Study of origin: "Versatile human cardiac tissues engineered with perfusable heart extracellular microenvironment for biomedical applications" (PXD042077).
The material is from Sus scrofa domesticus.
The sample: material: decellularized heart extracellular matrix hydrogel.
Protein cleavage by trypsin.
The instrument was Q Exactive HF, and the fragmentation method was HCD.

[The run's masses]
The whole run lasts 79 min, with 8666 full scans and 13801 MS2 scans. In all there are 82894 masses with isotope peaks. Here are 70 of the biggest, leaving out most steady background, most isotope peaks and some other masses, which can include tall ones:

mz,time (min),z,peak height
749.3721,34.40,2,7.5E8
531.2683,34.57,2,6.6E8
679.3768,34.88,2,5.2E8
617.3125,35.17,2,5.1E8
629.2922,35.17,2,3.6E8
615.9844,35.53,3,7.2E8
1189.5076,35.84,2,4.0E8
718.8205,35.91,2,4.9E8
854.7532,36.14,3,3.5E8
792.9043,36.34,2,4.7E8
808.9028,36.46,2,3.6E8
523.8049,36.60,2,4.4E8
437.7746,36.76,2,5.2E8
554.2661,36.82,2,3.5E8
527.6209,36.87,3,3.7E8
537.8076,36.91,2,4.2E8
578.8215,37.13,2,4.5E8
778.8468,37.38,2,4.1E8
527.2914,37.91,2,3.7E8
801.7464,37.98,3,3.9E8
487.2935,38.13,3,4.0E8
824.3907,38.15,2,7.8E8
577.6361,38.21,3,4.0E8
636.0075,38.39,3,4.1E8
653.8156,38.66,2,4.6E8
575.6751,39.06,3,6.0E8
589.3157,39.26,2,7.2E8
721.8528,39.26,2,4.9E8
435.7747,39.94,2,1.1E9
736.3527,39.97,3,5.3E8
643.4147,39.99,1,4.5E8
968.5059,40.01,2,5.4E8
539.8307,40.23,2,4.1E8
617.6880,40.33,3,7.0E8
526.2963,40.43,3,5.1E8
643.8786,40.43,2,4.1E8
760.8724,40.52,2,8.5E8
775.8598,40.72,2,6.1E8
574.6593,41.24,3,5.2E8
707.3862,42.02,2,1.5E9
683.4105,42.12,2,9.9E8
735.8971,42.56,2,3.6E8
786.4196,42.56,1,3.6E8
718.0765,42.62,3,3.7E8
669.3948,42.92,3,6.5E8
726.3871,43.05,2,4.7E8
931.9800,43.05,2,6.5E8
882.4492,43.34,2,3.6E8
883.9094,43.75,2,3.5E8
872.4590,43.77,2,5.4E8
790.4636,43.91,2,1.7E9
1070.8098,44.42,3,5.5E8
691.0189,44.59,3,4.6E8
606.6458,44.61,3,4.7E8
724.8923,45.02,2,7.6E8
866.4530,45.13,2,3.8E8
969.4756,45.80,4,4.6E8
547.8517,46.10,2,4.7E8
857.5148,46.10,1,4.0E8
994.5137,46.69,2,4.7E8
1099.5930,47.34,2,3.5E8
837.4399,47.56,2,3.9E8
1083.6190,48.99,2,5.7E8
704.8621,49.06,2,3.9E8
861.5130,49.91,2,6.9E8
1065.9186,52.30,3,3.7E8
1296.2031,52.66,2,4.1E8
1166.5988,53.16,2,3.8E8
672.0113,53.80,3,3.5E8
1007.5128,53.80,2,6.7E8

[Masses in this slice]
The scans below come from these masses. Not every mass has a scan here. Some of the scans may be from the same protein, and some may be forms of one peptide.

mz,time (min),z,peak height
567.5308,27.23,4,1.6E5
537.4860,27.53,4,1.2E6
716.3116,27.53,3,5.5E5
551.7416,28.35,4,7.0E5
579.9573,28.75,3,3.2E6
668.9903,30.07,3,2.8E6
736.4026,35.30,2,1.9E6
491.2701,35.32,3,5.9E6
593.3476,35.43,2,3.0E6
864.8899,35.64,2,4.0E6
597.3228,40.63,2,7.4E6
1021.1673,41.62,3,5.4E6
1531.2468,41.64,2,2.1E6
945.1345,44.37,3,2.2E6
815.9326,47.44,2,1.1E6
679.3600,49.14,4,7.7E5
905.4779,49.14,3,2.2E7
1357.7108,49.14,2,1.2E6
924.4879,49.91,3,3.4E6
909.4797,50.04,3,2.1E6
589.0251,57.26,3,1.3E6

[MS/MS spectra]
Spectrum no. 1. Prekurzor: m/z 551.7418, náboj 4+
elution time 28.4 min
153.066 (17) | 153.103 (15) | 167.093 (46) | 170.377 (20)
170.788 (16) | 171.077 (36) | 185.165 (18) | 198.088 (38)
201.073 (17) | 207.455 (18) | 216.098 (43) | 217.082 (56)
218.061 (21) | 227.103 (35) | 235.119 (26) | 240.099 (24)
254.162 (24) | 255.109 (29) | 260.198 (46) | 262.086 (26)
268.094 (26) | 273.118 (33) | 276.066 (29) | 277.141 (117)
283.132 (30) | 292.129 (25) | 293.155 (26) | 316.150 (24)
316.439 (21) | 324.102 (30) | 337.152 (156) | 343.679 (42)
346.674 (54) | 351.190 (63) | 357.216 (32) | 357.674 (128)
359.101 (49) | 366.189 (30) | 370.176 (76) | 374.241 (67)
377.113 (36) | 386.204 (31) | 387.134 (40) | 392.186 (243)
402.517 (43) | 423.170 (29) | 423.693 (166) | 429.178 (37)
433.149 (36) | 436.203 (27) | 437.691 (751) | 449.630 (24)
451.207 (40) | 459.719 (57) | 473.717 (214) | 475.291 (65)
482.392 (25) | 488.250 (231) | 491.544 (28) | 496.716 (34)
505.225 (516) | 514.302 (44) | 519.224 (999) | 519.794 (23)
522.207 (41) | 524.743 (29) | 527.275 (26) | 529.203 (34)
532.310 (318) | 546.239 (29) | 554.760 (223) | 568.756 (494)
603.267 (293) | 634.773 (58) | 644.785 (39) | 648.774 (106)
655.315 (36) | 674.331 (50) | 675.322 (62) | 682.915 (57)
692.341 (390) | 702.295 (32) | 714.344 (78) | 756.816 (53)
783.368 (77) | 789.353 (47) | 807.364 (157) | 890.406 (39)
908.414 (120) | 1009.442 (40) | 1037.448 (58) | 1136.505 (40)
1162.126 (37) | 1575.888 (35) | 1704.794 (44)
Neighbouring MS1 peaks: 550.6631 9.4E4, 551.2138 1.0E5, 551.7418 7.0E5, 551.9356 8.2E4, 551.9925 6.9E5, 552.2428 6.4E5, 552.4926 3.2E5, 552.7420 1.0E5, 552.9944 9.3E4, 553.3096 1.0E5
Call: [+57.0215]-HRHPEC[+57.0215]YVC[+57.0215]TDC[+57.0215]GTNLK - long shot; else H[+57.0215]RHPEC[+57.0215]YVC[+57.0215]TDC[+57.0215]GTNLK - long shot; else HRH[+57.0215]PEC[+57.0215]YVC[+57.0215]TDC[+57.0215]GTNLK - long shot
Matched peaks under the best match: 167.093 a1 | 198.088 TN-H2O internal | 216.098 TN internal | 217.082 TD internal | 218.061 C[+57.0215]G internal | 227.103 PE internal | 235.119 HP internal | 255.109 GTN-H2O internal | 260.198 y2 | 262.086 C[+57.0215]T internal | 273.118 GTN internal | 276.066 DC[+57.0215] internal | 292.129 b6^3 | 293.155 b4^2 | 324.102 C[+57.0215]Y internal | 346.674 y6^2 | 351.190 b2 | 357.216 y3-NH3 | 357.674 b5^2 | 359.101 C[+57.0215]TD-H2O internal | 374.241 y3 | 377.113 C[+57.0215]TD internal | 386.204 GTNL internal | 387.134 PEC[+57.0215] internal | 423.170 C[+57.0215]YV internal | 429.178 b6-NH3^2 | 433.149 C[+57.0215]GTN internal | 437.691 b6^2 | 475.291 y4 | 488.250 b3 | 514.302 y5-H2O | 519.224 b7^2 | 532.310 y5 | 568.756 b8^2 | 648.774 b9^2 | 674.331 y6-H2O | 675.322 y6-NH3 | 692.341 y6 | 714.344 b5 | 756.816 b11^2 | 789.353 y7-H2O | 807.364 y7 | 890.406 y8-H2O | 908.414 y8 | 1009.442 a7 | 1037.448 b7 | 1136.505 b8

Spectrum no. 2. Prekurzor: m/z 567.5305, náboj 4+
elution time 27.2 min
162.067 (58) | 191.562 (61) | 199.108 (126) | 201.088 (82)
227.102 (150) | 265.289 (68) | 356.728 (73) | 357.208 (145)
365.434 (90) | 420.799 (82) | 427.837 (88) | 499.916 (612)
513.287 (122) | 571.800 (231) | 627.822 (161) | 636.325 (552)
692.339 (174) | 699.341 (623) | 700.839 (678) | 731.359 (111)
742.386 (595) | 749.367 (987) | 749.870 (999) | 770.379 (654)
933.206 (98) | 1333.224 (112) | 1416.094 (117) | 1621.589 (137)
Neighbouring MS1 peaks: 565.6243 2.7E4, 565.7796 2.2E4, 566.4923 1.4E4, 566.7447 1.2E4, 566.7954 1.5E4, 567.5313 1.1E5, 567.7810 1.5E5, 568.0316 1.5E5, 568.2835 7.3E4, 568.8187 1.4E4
Call: VRGEAEGAPEENSVETRPSPR - very likely
Matched peaks: 199.108 PE-CO internal | 201.088 EA internal | 227.102 PE internal | 357.208 y6^2 | 499.916 y13^3 | 513.287 b5 | 571.800 y10^2 | 636.325 y11^2 | 692.339 y12-NH3^2 | 699.341 b7 | 700.839 y12^2 | 742.386 a8 | 749.367 y13^2 | 749.870 y13^2 iso1 | 770.379 b8

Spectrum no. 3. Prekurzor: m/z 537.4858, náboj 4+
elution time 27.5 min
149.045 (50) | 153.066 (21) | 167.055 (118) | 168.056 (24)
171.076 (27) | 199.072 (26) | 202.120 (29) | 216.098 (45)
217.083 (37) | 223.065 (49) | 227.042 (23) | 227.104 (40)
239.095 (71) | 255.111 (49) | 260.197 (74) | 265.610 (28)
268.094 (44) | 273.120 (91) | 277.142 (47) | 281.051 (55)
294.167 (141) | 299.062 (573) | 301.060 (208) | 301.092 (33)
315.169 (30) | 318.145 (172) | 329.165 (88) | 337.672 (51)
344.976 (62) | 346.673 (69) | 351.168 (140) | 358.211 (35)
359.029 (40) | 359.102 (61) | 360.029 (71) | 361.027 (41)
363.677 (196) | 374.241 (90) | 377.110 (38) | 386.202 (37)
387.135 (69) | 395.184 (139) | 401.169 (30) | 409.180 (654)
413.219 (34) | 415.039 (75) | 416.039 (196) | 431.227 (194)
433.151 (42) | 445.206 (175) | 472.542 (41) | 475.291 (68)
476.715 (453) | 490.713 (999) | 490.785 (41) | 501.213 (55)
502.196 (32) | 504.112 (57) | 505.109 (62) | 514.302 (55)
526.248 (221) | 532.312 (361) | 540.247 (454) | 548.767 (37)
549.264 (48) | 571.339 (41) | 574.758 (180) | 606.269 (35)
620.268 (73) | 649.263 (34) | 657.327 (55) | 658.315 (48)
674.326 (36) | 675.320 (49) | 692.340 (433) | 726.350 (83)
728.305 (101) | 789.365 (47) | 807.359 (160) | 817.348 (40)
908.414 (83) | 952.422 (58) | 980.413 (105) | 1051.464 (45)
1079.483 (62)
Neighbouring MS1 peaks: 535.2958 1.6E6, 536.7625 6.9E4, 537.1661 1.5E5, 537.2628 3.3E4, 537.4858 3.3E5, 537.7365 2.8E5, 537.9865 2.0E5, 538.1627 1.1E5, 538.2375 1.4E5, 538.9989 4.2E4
Call: HRHPEC[+57.0215]YVC[+57.0215]TDC[+57.0215]GTNLK - near certain
Matched peaks: 199.072 TD-H2O internal | 216.098 TN internal | 217.083 TD internal | 227.104 PE internal | 260.197 y2 | 273.120 b6^3 | 277.142 b2-NH3 | 294.167 b2 | 329.165 b5^2 | 337.672 y6-H2O^2 | 346.673 y6^2 | 359.102 C[+57.0215]TD-H2O internal | 374.241 y3 | 377.110 C[+57.0215]TD internal | 386.202 GTNL internal | 387.135 PEC[+57.0215] internal | 395.184 y7-H2O^2 | 409.180 b6^2 | 413.219 b3-H2O | 431.227 b3 | 433.151 C[+57.0215]GTN internal | 475.291 y4 | 490.713 b7^2 | 514.302 y5-H2O | 532.312 y5 | 540.247 b8^2 | 620.268 b9^2 | 649.263 PEC[+57.0215]YV internal | 657.327 b5 | 674.326 y6-H2O | 675.320 y6-NH3 | 692.340 y6 | 728.305 b11^2 | 789.365 y7-H2O | 807.359 y7 | 817.348 b6 | 908.414 y8 | 952.422 a7 | 980.413 b7 | 1079.483 b8

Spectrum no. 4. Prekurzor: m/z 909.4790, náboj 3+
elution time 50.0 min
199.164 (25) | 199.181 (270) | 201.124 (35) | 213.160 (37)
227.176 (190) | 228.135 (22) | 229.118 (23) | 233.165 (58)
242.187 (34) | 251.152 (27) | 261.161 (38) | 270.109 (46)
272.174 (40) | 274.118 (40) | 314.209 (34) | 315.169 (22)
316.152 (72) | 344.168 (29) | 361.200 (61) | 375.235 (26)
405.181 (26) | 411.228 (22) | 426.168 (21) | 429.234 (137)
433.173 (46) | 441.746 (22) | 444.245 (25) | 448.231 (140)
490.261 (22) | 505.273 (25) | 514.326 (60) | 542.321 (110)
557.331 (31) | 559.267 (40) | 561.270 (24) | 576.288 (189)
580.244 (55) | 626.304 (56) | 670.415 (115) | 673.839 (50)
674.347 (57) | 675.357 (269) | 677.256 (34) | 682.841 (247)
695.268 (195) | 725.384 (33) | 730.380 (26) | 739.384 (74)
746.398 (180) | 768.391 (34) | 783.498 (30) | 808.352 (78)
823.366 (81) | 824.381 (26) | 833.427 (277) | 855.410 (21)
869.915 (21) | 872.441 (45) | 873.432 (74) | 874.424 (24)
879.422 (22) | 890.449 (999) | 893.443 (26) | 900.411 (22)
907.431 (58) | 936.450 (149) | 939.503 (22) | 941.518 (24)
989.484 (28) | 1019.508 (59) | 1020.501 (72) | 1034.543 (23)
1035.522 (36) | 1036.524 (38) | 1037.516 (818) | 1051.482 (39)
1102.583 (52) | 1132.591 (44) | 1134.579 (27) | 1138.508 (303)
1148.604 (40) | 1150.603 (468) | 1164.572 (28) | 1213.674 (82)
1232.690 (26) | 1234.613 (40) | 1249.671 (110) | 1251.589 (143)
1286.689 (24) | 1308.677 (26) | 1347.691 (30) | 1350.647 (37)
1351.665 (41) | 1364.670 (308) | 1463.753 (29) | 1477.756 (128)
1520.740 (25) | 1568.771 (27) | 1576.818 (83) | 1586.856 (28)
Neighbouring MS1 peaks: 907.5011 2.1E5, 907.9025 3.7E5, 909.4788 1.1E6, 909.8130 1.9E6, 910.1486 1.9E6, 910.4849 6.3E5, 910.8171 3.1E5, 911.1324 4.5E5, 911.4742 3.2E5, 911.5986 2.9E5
Call: ILSDLKPGDYFDLVLFGSAVQSWR - near certain
Matched peaks: 199.181 a2 | 201.124 LS internal | 213.160 LV internal | 227.176 b2 | 228.135 VQ internal | 229.118 DL internal | 233.165 LF-CO internal | 242.187 LK internal | 261.161 LF internal | 270.109 PGD internal | 274.118 SW internal | 314.209 b3 | 315.169 VQS internal | 316.152 LSD internal | 344.168 y2-NH3 | 361.200 y2 | 375.235 b7-H2O^2 | 411.228 b4-H2O | 426.168 DYF internal | 429.234 b4 | 433.173 PGDY internal | 444.245 SDLK internal | 448.231 y3 | 514.326 a5 | 542.321 b5 | 559.267 y4-NH3 | 576.288 y4 | 580.244 PGDYF internal | 670.415 b6 | 673.839 b12-H2O^2 | 675.357 y5 | 682.841 b12^2 | 695.268 PGDYFD internal | 730.380 b13-H2O^2 | 739.384 b13^2 | 746.398 y6 | 833.427 y7 | 872.441 y8-H2O | 873.432 y8-NH3 | 890.449 y8 | 1019.508 y9-H2O | 1020.501 y9-NH3 | 1037.516 y9 | 1102.583 b10 | 1132.591 y10-H2O | 1150.603 y10 | 1364.670 b12 | 1477.756 b13 | 1576.818 b14

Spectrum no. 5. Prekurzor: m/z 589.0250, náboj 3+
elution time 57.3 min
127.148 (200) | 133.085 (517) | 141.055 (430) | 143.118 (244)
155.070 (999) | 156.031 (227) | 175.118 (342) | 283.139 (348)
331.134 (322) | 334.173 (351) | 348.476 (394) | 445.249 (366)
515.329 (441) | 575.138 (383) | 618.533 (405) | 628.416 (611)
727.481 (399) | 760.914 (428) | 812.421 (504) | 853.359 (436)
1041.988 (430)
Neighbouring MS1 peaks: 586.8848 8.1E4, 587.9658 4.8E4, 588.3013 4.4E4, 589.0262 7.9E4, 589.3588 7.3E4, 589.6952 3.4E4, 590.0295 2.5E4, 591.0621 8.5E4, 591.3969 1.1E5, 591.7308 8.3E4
Call: not identified

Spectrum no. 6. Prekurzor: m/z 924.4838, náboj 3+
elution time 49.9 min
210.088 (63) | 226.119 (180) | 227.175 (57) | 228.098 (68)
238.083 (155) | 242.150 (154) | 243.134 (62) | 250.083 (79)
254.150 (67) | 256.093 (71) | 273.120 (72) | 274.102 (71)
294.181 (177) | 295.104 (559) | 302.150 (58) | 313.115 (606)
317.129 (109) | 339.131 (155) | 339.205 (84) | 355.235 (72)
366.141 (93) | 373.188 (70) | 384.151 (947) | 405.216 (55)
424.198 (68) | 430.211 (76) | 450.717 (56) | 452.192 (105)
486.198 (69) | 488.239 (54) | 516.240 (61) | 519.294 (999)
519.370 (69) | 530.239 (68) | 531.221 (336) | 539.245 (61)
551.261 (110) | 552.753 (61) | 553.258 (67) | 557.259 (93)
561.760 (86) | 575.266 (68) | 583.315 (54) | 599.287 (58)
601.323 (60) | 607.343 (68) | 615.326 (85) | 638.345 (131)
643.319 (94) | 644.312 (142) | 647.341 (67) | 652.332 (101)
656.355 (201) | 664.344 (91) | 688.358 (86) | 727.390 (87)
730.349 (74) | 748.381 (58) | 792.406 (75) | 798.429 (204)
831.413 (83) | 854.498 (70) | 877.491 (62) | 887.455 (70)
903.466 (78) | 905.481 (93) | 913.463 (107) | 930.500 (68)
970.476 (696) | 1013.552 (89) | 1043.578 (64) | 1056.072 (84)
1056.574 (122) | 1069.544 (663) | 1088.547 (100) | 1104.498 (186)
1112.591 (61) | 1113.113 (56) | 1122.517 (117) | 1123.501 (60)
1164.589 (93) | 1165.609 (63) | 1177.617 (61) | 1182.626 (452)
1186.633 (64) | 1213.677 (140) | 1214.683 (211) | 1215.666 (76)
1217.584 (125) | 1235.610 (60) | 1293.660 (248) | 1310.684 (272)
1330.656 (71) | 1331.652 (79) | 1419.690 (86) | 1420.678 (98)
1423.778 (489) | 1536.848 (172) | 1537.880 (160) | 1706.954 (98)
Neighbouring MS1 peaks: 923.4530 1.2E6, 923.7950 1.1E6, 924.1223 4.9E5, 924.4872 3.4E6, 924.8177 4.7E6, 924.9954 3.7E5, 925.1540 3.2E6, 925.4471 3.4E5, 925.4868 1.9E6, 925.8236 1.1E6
Call: unknown

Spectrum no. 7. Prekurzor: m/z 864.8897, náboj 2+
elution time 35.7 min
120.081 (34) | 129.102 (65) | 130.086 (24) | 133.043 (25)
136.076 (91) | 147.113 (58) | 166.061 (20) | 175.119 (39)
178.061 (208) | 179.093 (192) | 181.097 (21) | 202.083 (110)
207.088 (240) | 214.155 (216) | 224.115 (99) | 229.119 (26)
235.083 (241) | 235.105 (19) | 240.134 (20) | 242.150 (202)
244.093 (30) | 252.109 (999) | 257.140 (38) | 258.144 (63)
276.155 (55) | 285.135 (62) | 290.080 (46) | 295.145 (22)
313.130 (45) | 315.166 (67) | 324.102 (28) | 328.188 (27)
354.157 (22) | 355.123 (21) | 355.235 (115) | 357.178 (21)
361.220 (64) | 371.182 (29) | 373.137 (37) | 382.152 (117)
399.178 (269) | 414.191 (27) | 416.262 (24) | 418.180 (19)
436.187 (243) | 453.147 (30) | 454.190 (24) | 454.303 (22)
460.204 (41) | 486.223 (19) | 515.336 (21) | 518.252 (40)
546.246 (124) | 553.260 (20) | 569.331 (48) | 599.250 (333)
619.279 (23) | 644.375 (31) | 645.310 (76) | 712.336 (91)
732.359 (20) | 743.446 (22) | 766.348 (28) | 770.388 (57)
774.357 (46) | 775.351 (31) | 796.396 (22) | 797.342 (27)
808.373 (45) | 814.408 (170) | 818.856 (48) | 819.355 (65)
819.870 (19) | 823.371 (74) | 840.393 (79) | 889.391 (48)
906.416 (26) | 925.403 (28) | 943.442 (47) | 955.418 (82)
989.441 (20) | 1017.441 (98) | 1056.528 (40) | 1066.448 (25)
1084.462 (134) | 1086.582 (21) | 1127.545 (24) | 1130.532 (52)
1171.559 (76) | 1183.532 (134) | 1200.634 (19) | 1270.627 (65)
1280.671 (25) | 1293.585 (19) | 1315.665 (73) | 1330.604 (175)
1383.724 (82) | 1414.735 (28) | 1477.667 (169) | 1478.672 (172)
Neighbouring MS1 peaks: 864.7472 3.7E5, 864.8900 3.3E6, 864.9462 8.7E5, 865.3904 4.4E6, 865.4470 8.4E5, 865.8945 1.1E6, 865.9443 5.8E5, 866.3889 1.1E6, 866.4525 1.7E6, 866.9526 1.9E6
Call: [+57.0215]-GHFFVEDQIYC[+57.0215]EK - toss-up; else GH[+57.0215]FFVEDQIYC[+57.0215]EK - long shot
Matched peaks under the best match: 120.081 imm(F) | 129.102 y1-H2O | 130.086 y1-NH3 | 133.043 imm(C(cam)) | 136.076 imm(Y) | 147.113 y1 | 214.155 QI-CO internal | 224.115 a2 | 229.119 VE internal | 242.150 QI internal | 244.093 DQ internal | 252.109 b2 | 257.140 HF-CO internal | 258.144 y2-H2O | 276.155 y2 | 285.135 HF internal | 290.080 C[+57.0215]E internal | 295.145 FF internal | 324.102 YC[+57.0215] internal | 355.123 EDQ-H2O internal | 357.178 DQI internal | 371.182 a3 | 373.137 EDQ internal | 399.178 b3 | 418.180 y3-H2O | 436.187 y3 | 453.147 YC[+57.0215]E internal | 486.223 EDQI internal | 518.252 a4 | 546.246 b4 | 599.250 y4 | 645.310 b5 | 712.336 y5 | 774.357 b6 | 823.371 y6-NH3 | 840.393 y6 | 889.391 b7 | 955.418 y7 | 1017.441 b8 | 1066.448 y8-H2O | 1084.462 y8 | 1130.532 b9 | 1183.532 y9 | 1293.585 b10 | 1330.604 y10 | 1477.667 y11 | 1478.672 y11 iso1

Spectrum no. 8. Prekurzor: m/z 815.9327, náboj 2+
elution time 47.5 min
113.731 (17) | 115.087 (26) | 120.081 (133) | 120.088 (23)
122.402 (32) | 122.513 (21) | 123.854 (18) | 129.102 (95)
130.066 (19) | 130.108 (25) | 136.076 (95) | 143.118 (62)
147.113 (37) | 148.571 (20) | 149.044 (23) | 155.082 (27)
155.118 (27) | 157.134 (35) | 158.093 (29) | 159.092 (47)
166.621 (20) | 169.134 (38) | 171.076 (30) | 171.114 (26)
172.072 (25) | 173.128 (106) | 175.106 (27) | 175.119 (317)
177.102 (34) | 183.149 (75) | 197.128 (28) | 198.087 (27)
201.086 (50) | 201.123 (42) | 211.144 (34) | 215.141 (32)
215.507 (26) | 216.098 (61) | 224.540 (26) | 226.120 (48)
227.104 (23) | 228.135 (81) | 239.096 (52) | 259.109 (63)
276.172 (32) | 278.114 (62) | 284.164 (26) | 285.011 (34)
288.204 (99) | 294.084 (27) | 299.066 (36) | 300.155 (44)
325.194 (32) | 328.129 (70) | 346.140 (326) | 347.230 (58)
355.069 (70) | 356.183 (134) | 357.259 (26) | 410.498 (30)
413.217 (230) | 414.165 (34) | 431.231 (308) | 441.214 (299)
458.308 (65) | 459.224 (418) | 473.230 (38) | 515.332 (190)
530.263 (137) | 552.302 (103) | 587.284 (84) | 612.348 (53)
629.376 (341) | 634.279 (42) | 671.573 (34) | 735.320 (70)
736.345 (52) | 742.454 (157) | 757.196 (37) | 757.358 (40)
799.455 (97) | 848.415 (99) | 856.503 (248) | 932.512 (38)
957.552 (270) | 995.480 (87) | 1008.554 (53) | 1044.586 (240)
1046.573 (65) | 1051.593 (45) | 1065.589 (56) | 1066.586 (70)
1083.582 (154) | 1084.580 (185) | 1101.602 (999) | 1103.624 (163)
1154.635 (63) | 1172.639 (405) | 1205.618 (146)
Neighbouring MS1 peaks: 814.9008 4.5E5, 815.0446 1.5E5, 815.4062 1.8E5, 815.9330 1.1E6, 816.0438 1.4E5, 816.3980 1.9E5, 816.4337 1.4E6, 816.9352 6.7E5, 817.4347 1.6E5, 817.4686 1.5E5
Call: [-17.0265]-QFSLAGSTNLNGGLLR - near certain
Matched peaks: 120.081 imm(F) | 143.118 GL-CO internal | 158.093 y1-NH3 | 171.114 GL internal | 172.072 NG internal | 173.128 SL-CO internal | 175.119 y1 | 198.087 TN-H2O internal | 201.123 SL internal | 216.098 TN internal | 228.135 NL internal | 259.109 b2 | 288.204 y2 | 328.129 b3-H2O | 346.140 b3 | 431.231 a4 | 441.214 b4-H2O | 458.308 y4 | 459.224 b4 | 515.332 y5 | 530.263 b5 | 587.284 b6 | 612.348 y6-NH3 | 629.376 y6 | 742.454 y7 | 757.358 b8-H2O | 856.503 y8 | 957.552 y9 | 1044.586 y10 | 1083.582 y11-H2O | 1084.580 y11-NH3 | 1101.602 y11 | 1154.635 y12-H2O | 1172.639 y12

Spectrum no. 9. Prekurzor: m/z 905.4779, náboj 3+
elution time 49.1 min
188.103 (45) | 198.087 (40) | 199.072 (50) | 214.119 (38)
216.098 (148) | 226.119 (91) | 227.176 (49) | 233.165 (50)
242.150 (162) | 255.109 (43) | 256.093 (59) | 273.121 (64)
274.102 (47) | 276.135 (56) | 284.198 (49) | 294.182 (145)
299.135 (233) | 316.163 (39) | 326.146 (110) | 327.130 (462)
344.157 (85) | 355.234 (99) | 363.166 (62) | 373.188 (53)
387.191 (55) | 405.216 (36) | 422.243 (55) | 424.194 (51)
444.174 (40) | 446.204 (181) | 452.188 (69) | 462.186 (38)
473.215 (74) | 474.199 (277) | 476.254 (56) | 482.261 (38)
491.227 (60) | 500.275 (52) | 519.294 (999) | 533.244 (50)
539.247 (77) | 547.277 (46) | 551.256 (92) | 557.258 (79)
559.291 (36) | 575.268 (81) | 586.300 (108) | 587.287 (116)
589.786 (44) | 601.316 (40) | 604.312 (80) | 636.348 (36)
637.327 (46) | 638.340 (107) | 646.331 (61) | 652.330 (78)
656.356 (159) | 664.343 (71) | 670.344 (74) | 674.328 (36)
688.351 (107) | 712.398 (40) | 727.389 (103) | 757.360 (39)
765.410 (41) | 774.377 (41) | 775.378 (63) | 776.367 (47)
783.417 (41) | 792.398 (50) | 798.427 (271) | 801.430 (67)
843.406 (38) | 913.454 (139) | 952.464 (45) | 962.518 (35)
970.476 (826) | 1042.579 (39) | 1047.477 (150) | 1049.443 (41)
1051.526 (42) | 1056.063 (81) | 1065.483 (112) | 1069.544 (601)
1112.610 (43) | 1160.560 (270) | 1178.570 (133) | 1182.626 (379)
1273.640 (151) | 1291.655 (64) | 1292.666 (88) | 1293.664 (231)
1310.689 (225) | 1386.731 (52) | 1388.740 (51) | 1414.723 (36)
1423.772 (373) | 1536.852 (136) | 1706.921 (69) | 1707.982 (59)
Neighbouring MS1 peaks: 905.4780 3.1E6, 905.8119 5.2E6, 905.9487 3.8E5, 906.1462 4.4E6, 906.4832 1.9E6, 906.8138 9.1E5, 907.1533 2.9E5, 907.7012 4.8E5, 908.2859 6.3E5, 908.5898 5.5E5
Call: QSGAFLSTSEGLILQLVGDAAHPQFK - near certain
Matched peaks: 188.103 a2 | 198.087 b2-H2O | 199.072 b2-NH3 | 216.098 b2 | 226.119 PQ internal | 227.176 LI internal | 242.150 LQ internal | 255.109 b3-H2O | 256.093 b3-NH3 | 273.121 b3 | 274.102 SEG internal | 276.135 QF internal | 284.198 GLI internal | 294.182 y2 | 316.163 a4 | 326.146 b4-H2O | 327.130 b4-NH3 | 344.157 b4 | 355.234 ILQ internal | 363.166 SGAF internal | 373.188 PQF internal | 387.191 SEGL internal | 405.216 y3-NH3 | 422.243 y3 | 473.215 b5-H2O | 474.199 b5-NH3 | 491.227 b5 | 519.294 y4 | 586.300 b6-H2O | 587.287 b6-NH3 | 604.312 b6 | 656.356 y5 | 727.389 y6 | 774.377 b8-H2O | 792.398 b8 | 798.427 y7 | 913.454 y8 | 952.464 y9-H2O | 970.476 y9 | 1047.477 b11-H2O | 1051.526 y10-H2O | 1056.063 y20^2 | 1065.483 b11 | 1069.544 y10 | 1112.610 y21^2 | 1160.560 b12-H2O | 1178.570 b12 | 1182.626 y11 | 1273.640 b13-H2O | 1291.655 b13 | 1292.666 y12-H2O | 1310.689 y12 | 1386.731 b14-H2O | 1423.772 y13 | 1536.852 y14

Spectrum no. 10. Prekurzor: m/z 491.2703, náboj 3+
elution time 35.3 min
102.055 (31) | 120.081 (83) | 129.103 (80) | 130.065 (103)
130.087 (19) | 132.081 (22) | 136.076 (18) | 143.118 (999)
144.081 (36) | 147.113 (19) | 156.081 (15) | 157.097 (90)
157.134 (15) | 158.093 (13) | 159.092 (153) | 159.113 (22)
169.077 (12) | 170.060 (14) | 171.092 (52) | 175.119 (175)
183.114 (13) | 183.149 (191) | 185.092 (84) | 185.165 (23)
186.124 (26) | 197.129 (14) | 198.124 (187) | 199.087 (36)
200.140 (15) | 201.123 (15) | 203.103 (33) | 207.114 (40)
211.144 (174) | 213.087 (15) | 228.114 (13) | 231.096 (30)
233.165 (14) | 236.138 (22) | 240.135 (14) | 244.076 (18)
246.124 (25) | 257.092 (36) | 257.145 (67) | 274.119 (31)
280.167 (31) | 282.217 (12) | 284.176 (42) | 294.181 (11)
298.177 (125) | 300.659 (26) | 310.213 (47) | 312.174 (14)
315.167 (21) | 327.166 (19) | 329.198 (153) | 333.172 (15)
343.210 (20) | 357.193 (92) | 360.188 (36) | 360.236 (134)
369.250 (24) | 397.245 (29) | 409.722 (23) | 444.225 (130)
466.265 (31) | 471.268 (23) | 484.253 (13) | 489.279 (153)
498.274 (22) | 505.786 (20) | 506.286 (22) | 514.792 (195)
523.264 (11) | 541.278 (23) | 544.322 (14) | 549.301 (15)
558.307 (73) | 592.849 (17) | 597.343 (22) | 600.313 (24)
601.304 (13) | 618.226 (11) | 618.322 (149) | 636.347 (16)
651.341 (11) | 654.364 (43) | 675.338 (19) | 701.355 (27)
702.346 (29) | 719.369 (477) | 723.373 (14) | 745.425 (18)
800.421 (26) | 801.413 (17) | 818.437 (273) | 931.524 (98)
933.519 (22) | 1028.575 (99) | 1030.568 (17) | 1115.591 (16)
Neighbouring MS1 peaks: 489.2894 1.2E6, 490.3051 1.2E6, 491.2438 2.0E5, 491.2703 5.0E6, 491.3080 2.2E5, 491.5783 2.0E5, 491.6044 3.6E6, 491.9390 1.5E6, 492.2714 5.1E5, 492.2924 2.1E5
Call: [+57.0215]-IWSPLVTEEGKR - very likely
Matched peaks: 102.055 imm(E) | 143.118 a1 | 157.097 SP-CO internal | 158.093 y1-NH3 | 159.092 imm(W) | 175.119 y1 | 183.114 VT-H2O internal | 183.149 PL-CO internal | 185.092 SP internal | 186.124 GK internal | 201.123 VT internal | 203.103 TE-CO internal | 211.144 PL internal | 213.087 TE-H2O internal | 231.096 TE internal | 236.138 y4-H2O^2 | 246.124 WS-CO internal | 274.119 WS internal | 280.167 SPL-H2O internal | 298.177 SPL internal | 300.659 y5-H2O^2 | 310.213 PLV internal | 315.167 EGK internal | 329.198 a2 | 343.210 y3-NH3 | 357.193 b2 | 360.188 y6^2 | 360.236 y3 | 397.245 SPLV internal | 409.722 y7^2 | 444.225 b3 | 466.265 y8^2 | 471.268 y4-H2O | 484.253 WSPL internal | 489.279 y4 | 505.786 y9-H2O^2 | 506.286 y9-H2O^2 iso1 | 514.792 y9^2 | 523.264 b4-H2O | 541.278 b4 | 549.301 y10-H2O^2 | 558.307 y10^2 | 600.313 y5-H2O | 618.322 y5 | 636.347 b5-H2O | 651.341 y11^2 | 654.364 b5 | 701.355 y6-H2O | 702.346 y6-NH3 | 719.369 y6 | 800.421 y7-H2O | 801.413 y7-NH3 | 818.437 y7 | 931.524 y8 | 1028.575 y9

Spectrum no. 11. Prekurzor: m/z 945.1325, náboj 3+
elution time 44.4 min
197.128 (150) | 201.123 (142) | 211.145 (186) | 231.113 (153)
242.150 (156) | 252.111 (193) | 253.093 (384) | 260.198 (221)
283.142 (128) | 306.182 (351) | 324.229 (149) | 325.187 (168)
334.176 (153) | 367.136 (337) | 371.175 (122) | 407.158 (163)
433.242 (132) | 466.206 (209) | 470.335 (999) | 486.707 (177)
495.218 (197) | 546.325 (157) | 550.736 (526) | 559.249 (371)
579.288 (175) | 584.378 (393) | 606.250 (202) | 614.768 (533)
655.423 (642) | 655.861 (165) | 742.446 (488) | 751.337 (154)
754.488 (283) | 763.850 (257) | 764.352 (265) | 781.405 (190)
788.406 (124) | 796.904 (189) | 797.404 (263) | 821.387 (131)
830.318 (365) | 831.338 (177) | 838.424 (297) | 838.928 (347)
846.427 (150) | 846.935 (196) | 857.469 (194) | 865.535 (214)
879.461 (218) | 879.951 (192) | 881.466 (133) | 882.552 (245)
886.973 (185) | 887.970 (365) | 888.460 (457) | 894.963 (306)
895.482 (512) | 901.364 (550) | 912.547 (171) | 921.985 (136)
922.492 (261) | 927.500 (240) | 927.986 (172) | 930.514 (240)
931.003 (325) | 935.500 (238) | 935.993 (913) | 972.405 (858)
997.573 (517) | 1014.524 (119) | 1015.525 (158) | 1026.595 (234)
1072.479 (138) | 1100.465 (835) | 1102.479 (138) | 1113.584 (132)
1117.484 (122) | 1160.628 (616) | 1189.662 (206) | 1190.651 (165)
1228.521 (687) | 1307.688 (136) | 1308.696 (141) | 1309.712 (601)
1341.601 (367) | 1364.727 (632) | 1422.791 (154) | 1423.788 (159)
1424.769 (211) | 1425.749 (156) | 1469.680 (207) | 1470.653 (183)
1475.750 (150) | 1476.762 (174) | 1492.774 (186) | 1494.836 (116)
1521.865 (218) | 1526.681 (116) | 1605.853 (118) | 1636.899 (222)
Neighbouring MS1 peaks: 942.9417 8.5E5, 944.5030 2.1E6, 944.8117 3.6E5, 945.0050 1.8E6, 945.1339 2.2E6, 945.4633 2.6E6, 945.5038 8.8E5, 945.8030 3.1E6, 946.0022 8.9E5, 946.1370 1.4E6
Call: [+57.0215]-IYEDHDAAQQLQGFYDQVANPLLK - toss-up
Matched peaks: 211.145 PL internal | 242.150 QL internal | 253.093 DH internal | 260.198 y2 | 283.142 ANP internal | 306.182 a2 | 324.229 PLL internal | 325.187 NPL internal | 334.176 b2 | 407.158 YDQ internal | 470.335 y4 | 486.707 b8^2 | 550.736 b9^2 | 584.378 y5 | 606.250 b10-NH3^2 | 614.768 b10^2 | 655.423 y6 | 754.488 y7 | 763.850 b13^2 | 764.352 b13^2 iso1 | 830.318 b6 | 882.552 y8 | 901.364 b7 | 922.492 y16-H2O^2 | 972.405 b8 | 997.573 y9 | 1100.465 b9 | 1160.628 y10 | 1228.521 b10 | 1307.688 y11 | 1308.696 y11 iso1 | 1341.601 b11 | 1364.727 y12 | 1469.680 b12 | 1475.750 y13-NH3 | 1476.762 y13-NH3 iso1 | 1492.774 y13 | 1526.681 b13 | 1605.853 y14

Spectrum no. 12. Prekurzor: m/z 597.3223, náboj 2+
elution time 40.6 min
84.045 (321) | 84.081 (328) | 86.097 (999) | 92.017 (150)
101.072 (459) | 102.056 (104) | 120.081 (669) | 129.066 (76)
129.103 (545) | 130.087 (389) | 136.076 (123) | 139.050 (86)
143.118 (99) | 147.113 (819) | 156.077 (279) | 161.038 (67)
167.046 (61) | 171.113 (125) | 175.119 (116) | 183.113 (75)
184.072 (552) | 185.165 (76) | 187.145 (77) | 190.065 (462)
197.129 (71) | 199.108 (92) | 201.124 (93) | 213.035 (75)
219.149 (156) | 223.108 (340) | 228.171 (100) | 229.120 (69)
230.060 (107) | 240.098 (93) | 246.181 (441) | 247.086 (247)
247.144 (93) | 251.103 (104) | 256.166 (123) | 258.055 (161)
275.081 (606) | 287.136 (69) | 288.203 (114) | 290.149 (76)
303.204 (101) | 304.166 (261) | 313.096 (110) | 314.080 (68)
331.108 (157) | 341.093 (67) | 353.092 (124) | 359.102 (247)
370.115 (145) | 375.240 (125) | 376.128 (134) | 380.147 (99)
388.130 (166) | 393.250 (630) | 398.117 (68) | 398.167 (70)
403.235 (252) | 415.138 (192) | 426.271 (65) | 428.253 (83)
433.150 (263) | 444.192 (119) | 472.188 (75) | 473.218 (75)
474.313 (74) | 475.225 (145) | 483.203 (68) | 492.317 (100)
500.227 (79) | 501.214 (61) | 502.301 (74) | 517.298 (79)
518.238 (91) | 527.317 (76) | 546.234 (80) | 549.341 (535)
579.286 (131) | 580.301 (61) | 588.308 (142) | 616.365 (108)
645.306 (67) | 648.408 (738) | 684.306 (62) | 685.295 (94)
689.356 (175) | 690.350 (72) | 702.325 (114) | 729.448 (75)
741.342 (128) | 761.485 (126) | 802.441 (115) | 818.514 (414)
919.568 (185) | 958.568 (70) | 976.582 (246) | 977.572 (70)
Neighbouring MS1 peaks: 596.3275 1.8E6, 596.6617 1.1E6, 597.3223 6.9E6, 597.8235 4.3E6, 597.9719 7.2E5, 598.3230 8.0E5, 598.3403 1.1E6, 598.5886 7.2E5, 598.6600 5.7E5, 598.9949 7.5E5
Call: [+57.0215]-C[+57.0215]GTGIVGVFVK - likely
Matched peaks: 84.081 imm(K-NH3) | 86.097 imm(L/I) | 120.081 imm(F) | 129.103 y1-H2O | 130.087 y1-NH3 | 143.118 GI-CO internal | 147.113 y1 | 171.113 GI internal | 190.065 a1 | 219.149 VF-CO internal | 228.171 y2-H2O | 246.181 y2 | 247.086 a2 | 247.144 VF internal | 256.166 VGV internal | 275.081 b2 | 304.166 GVF internal | 375.240 y3-H2O | 376.128 b3 | 393.250 y3 | 403.235 VGVF internal | 415.138 b4-H2O | 433.150 b4 | 492.317 y4 | 518.238 a5 | 546.234 b5 | 549.341 y5 | 645.306 b6 | 648.408 y6 | 702.325 b7 | 761.485 y7 | 818.514 y8 | 919.568 y9 | 958.568 y10-H2O | 976.582 y10

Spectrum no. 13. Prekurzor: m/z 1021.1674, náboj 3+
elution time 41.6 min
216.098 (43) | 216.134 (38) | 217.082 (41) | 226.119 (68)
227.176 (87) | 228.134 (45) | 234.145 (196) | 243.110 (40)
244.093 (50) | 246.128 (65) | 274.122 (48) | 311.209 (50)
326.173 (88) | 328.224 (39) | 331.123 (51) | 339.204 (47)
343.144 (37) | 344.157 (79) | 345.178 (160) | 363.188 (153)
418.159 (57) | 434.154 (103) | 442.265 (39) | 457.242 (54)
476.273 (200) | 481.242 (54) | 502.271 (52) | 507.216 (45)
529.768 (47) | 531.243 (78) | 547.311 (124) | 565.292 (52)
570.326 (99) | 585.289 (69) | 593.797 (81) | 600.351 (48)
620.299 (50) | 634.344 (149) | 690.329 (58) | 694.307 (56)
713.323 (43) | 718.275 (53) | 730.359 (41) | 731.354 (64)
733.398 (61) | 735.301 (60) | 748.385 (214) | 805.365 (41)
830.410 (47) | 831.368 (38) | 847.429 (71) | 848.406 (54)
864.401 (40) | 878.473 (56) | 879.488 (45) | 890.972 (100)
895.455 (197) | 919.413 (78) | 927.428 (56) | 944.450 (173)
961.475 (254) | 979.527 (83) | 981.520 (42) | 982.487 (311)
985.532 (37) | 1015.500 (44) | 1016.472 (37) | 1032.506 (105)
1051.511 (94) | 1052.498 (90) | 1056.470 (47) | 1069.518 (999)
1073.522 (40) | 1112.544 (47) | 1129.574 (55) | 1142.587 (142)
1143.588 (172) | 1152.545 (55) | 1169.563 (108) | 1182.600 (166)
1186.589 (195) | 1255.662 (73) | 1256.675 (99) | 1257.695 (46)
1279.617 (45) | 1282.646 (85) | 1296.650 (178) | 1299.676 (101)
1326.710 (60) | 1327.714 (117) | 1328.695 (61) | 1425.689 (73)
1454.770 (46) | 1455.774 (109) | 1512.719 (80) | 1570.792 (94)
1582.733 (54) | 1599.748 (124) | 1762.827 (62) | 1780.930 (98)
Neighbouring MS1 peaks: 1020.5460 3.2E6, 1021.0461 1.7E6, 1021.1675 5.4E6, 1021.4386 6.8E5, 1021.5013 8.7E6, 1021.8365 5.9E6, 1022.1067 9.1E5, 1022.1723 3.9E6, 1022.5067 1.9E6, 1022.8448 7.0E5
Call: IITNQYNNPAGLYSSENISSFNSALESK - near certain
Matched peaks: 216.098 TN internal | 216.134 y2-H2O | 217.082 SE internal | 226.119 PAG internal | 227.176 b2 | 228.134 NI internal | 234.145 y2 | 243.110 NQ internal | 244.093 EN internal | 328.224 b3 | 331.123 SEN internal | 339.204 PAGL internal | 344.157 TNQ internal | 345.178 y3-H2O | 363.188 y3 | 418.159 SSEN internal | 442.265 b4 | 457.242 ITNQ internal | 476.273 y4 | 502.271 PAGLY internal | 547.311 y5 | 570.326 b5 | 634.344 y6 | 731.354 y7-NH3 | 748.385 y7 | 830.410 b7-NH3 | 847.429 b7 | 895.455 y8 | 944.450 b8-NH3 | 961.475 b8 | 982.487 y9 | 1051.511 y10-H2O | 1052.498 y10-NH3 | 1069.518 y10 | 1112.544 b10-NH3 | 1129.574 b10 | 1169.563 b11-NH3 | 1182.600 y11 | 1186.589 b11 | 1279.617 y12-NH3 | 1282.646 b12-NH3 | 1296.650 y12 | 1299.676 b12 | 1425.689 y13 | 1512.719 y14 | 1582.733 y15-NH3 | 1599.748 y15 | 1762.827 y16

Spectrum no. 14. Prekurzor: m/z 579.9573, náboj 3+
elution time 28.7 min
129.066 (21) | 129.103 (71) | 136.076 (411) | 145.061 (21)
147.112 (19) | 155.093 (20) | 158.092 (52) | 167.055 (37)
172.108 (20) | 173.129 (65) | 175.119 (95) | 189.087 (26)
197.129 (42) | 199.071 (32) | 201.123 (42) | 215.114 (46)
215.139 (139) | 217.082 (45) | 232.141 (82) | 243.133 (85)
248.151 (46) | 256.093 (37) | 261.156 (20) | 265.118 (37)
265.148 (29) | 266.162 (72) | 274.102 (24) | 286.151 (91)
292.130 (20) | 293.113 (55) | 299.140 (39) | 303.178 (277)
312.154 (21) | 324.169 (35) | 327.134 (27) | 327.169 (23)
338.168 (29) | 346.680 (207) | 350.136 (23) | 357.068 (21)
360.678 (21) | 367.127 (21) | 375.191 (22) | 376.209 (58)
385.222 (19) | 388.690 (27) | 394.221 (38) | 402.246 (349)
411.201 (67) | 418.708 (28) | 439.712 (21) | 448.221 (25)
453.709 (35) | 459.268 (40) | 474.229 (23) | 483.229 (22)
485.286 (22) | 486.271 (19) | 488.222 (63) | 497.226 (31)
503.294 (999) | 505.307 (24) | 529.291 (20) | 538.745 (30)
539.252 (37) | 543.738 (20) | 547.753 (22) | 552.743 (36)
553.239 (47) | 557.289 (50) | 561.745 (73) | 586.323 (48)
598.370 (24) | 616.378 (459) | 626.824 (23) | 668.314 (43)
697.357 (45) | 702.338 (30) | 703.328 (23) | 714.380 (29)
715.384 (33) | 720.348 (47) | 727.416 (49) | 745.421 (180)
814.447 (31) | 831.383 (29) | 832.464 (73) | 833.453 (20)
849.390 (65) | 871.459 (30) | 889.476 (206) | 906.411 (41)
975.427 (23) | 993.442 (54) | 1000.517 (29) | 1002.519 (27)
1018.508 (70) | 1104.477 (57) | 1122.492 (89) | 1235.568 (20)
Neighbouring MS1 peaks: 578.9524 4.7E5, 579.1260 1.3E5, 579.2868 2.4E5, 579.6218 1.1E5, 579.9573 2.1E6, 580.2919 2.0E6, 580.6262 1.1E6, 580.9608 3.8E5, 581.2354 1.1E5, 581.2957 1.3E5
Call: HKQYYEGSEITVAGR - near certain
Matched peaks: 129.066 AG internal | 136.076 imm(Y) | 145.061 GS internal | 158.092 y1-NH3 | 173.129 TV-CO internal | 175.119 y1 | 189.087 SE-CO internal | 197.129 IT-H2O internal | 199.071 SE-H2O internal | 201.123 TV internal | 215.114 y2-NH3 | 215.139 IT internal | 217.082 SE internal | 232.141 y2 | 243.133 EI internal | 248.151 b2-H2O | 256.093 EGS-H2O internal | 265.118 YE-CO internal | 266.162 b2 | 274.102 EGS internal | 286.151 y3-NH3 | 292.130 QY internal | 293.113 YE internal | 299.140 YY-CO internal | 303.178 y3 | 327.134 YY internal | 350.136 YEG internal | 360.678 b5^2 | 376.209 b3-H2O | 385.222 y4-NH3 | 394.221 b3 | 402.246 y4 | 453.709 b7^2 | 485.286 y5-H2O | 486.271 y5-NH3 | 488.222 b8-H2O^2 | 497.226 b8^2 | 503.294 y5 | 529.291 a4 | 552.743 b9-H2O^2 | 553.239 b9-NH3^2 | 557.289 b4 | 561.745 b9^2 | 598.370 y6-H2O | 616.378 y6 | 702.338 b5-H2O | 703.328 b5-NH3 | 720.348 b5 | 727.416 y7-H2O | 745.421 y7 | 814.447 y8-H2O | 831.383 b6-H2O | 849.390 b6 | 871.459 y9-H2O | 889.476 y9 | 906.411 b7 | 975.427 b8-H2O | 993.442 b8 | 1104.477 b9-H2O | 1122.492 b9 | 1235.568 b10

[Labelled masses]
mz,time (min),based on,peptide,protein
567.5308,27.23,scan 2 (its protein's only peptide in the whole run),VRGEAEGAPEENSVETRPSPR,LTBP2 (rests on one peptide)
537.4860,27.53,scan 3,HRHPEC[+57.0215]YVC[+57.0215]TDC[+57.0215]GTNLK,PDLIM1
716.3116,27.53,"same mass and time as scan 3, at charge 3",HRHPEC[+57.0215]YVC[+57.0215]TDC[+57.0215]GTNLK,PDLIM1
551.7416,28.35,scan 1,[+57.0215]-HRHPEC[+57.0215]YVC[+57.0215]TDC[+57.0215]GTNLK (only a guess),"PDLIM1, if the peptide is right"
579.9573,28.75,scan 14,HKQYYEGSEITVAGR,ITIH1
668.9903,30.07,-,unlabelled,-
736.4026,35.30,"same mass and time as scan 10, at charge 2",[+57.0215]-IWSPLVTEEGKR,PDLIM1
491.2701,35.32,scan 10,[+57.0215]-IWSPLVTEEGKR,PDLIM1
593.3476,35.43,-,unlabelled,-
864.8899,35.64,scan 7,[+57.0215]-GHFFVEDQIYC[+57.0215]EK (uncertain),"PDLIM1, if the peptide is right"
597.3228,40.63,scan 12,[+57.0215]-C[+57.0215]GTGIVGVFVK (uncertain),"PDLIM1, if the peptide is right"
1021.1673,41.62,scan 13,IITNQYNNPAGLYSSENISSFNSALESK,PDLIM1
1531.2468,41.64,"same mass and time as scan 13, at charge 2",IITNQYNNPAGLYSSENISSFNSALESK,PDLIM1
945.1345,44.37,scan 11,[+57.0215]-IYEDHDAAQQLQGFYDQVANPLLK (only a guess),"a variant or close relative of ITIH1, if the peptide is right"
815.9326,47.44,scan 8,[-17.0265]-QFSLAGSTNLNGGLLR,ITIH1
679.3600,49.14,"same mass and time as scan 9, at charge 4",QSGAFLSTSEGLILQLVGDAAHPQFK,ISOC2
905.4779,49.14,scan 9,QSGAFLSTSEGLILQLVGDAAHPQFK,ISOC2
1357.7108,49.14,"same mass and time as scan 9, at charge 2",QSGAFLSTSEGLILQLVGDAAHPQFK,ISOC2
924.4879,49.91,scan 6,unlabelled,-
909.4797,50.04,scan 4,ILSDLKPGDYFDLVLFGSAVQSWR,ITIH1
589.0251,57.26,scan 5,unlabelled,-

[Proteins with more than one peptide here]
- Scans 3, 10 and 13: 3 peptides of PDZ and LIM domain 1 (PDLIM1, A0A8D1IC98). These scans cover residues 259-270, 310-337 and 449-465 of its 500 residues. Scans 1, 7 and 12 may belong here too.
- Scans 4, 8 and 14: 3 peptides of Inter-alpha-trypsin inhibitor heavy chain H1 (ITIH1, Q29052). These scans cover residues 310-333, 353-368 and 492-506 of its 902 residues. Scan 11 may belong here too.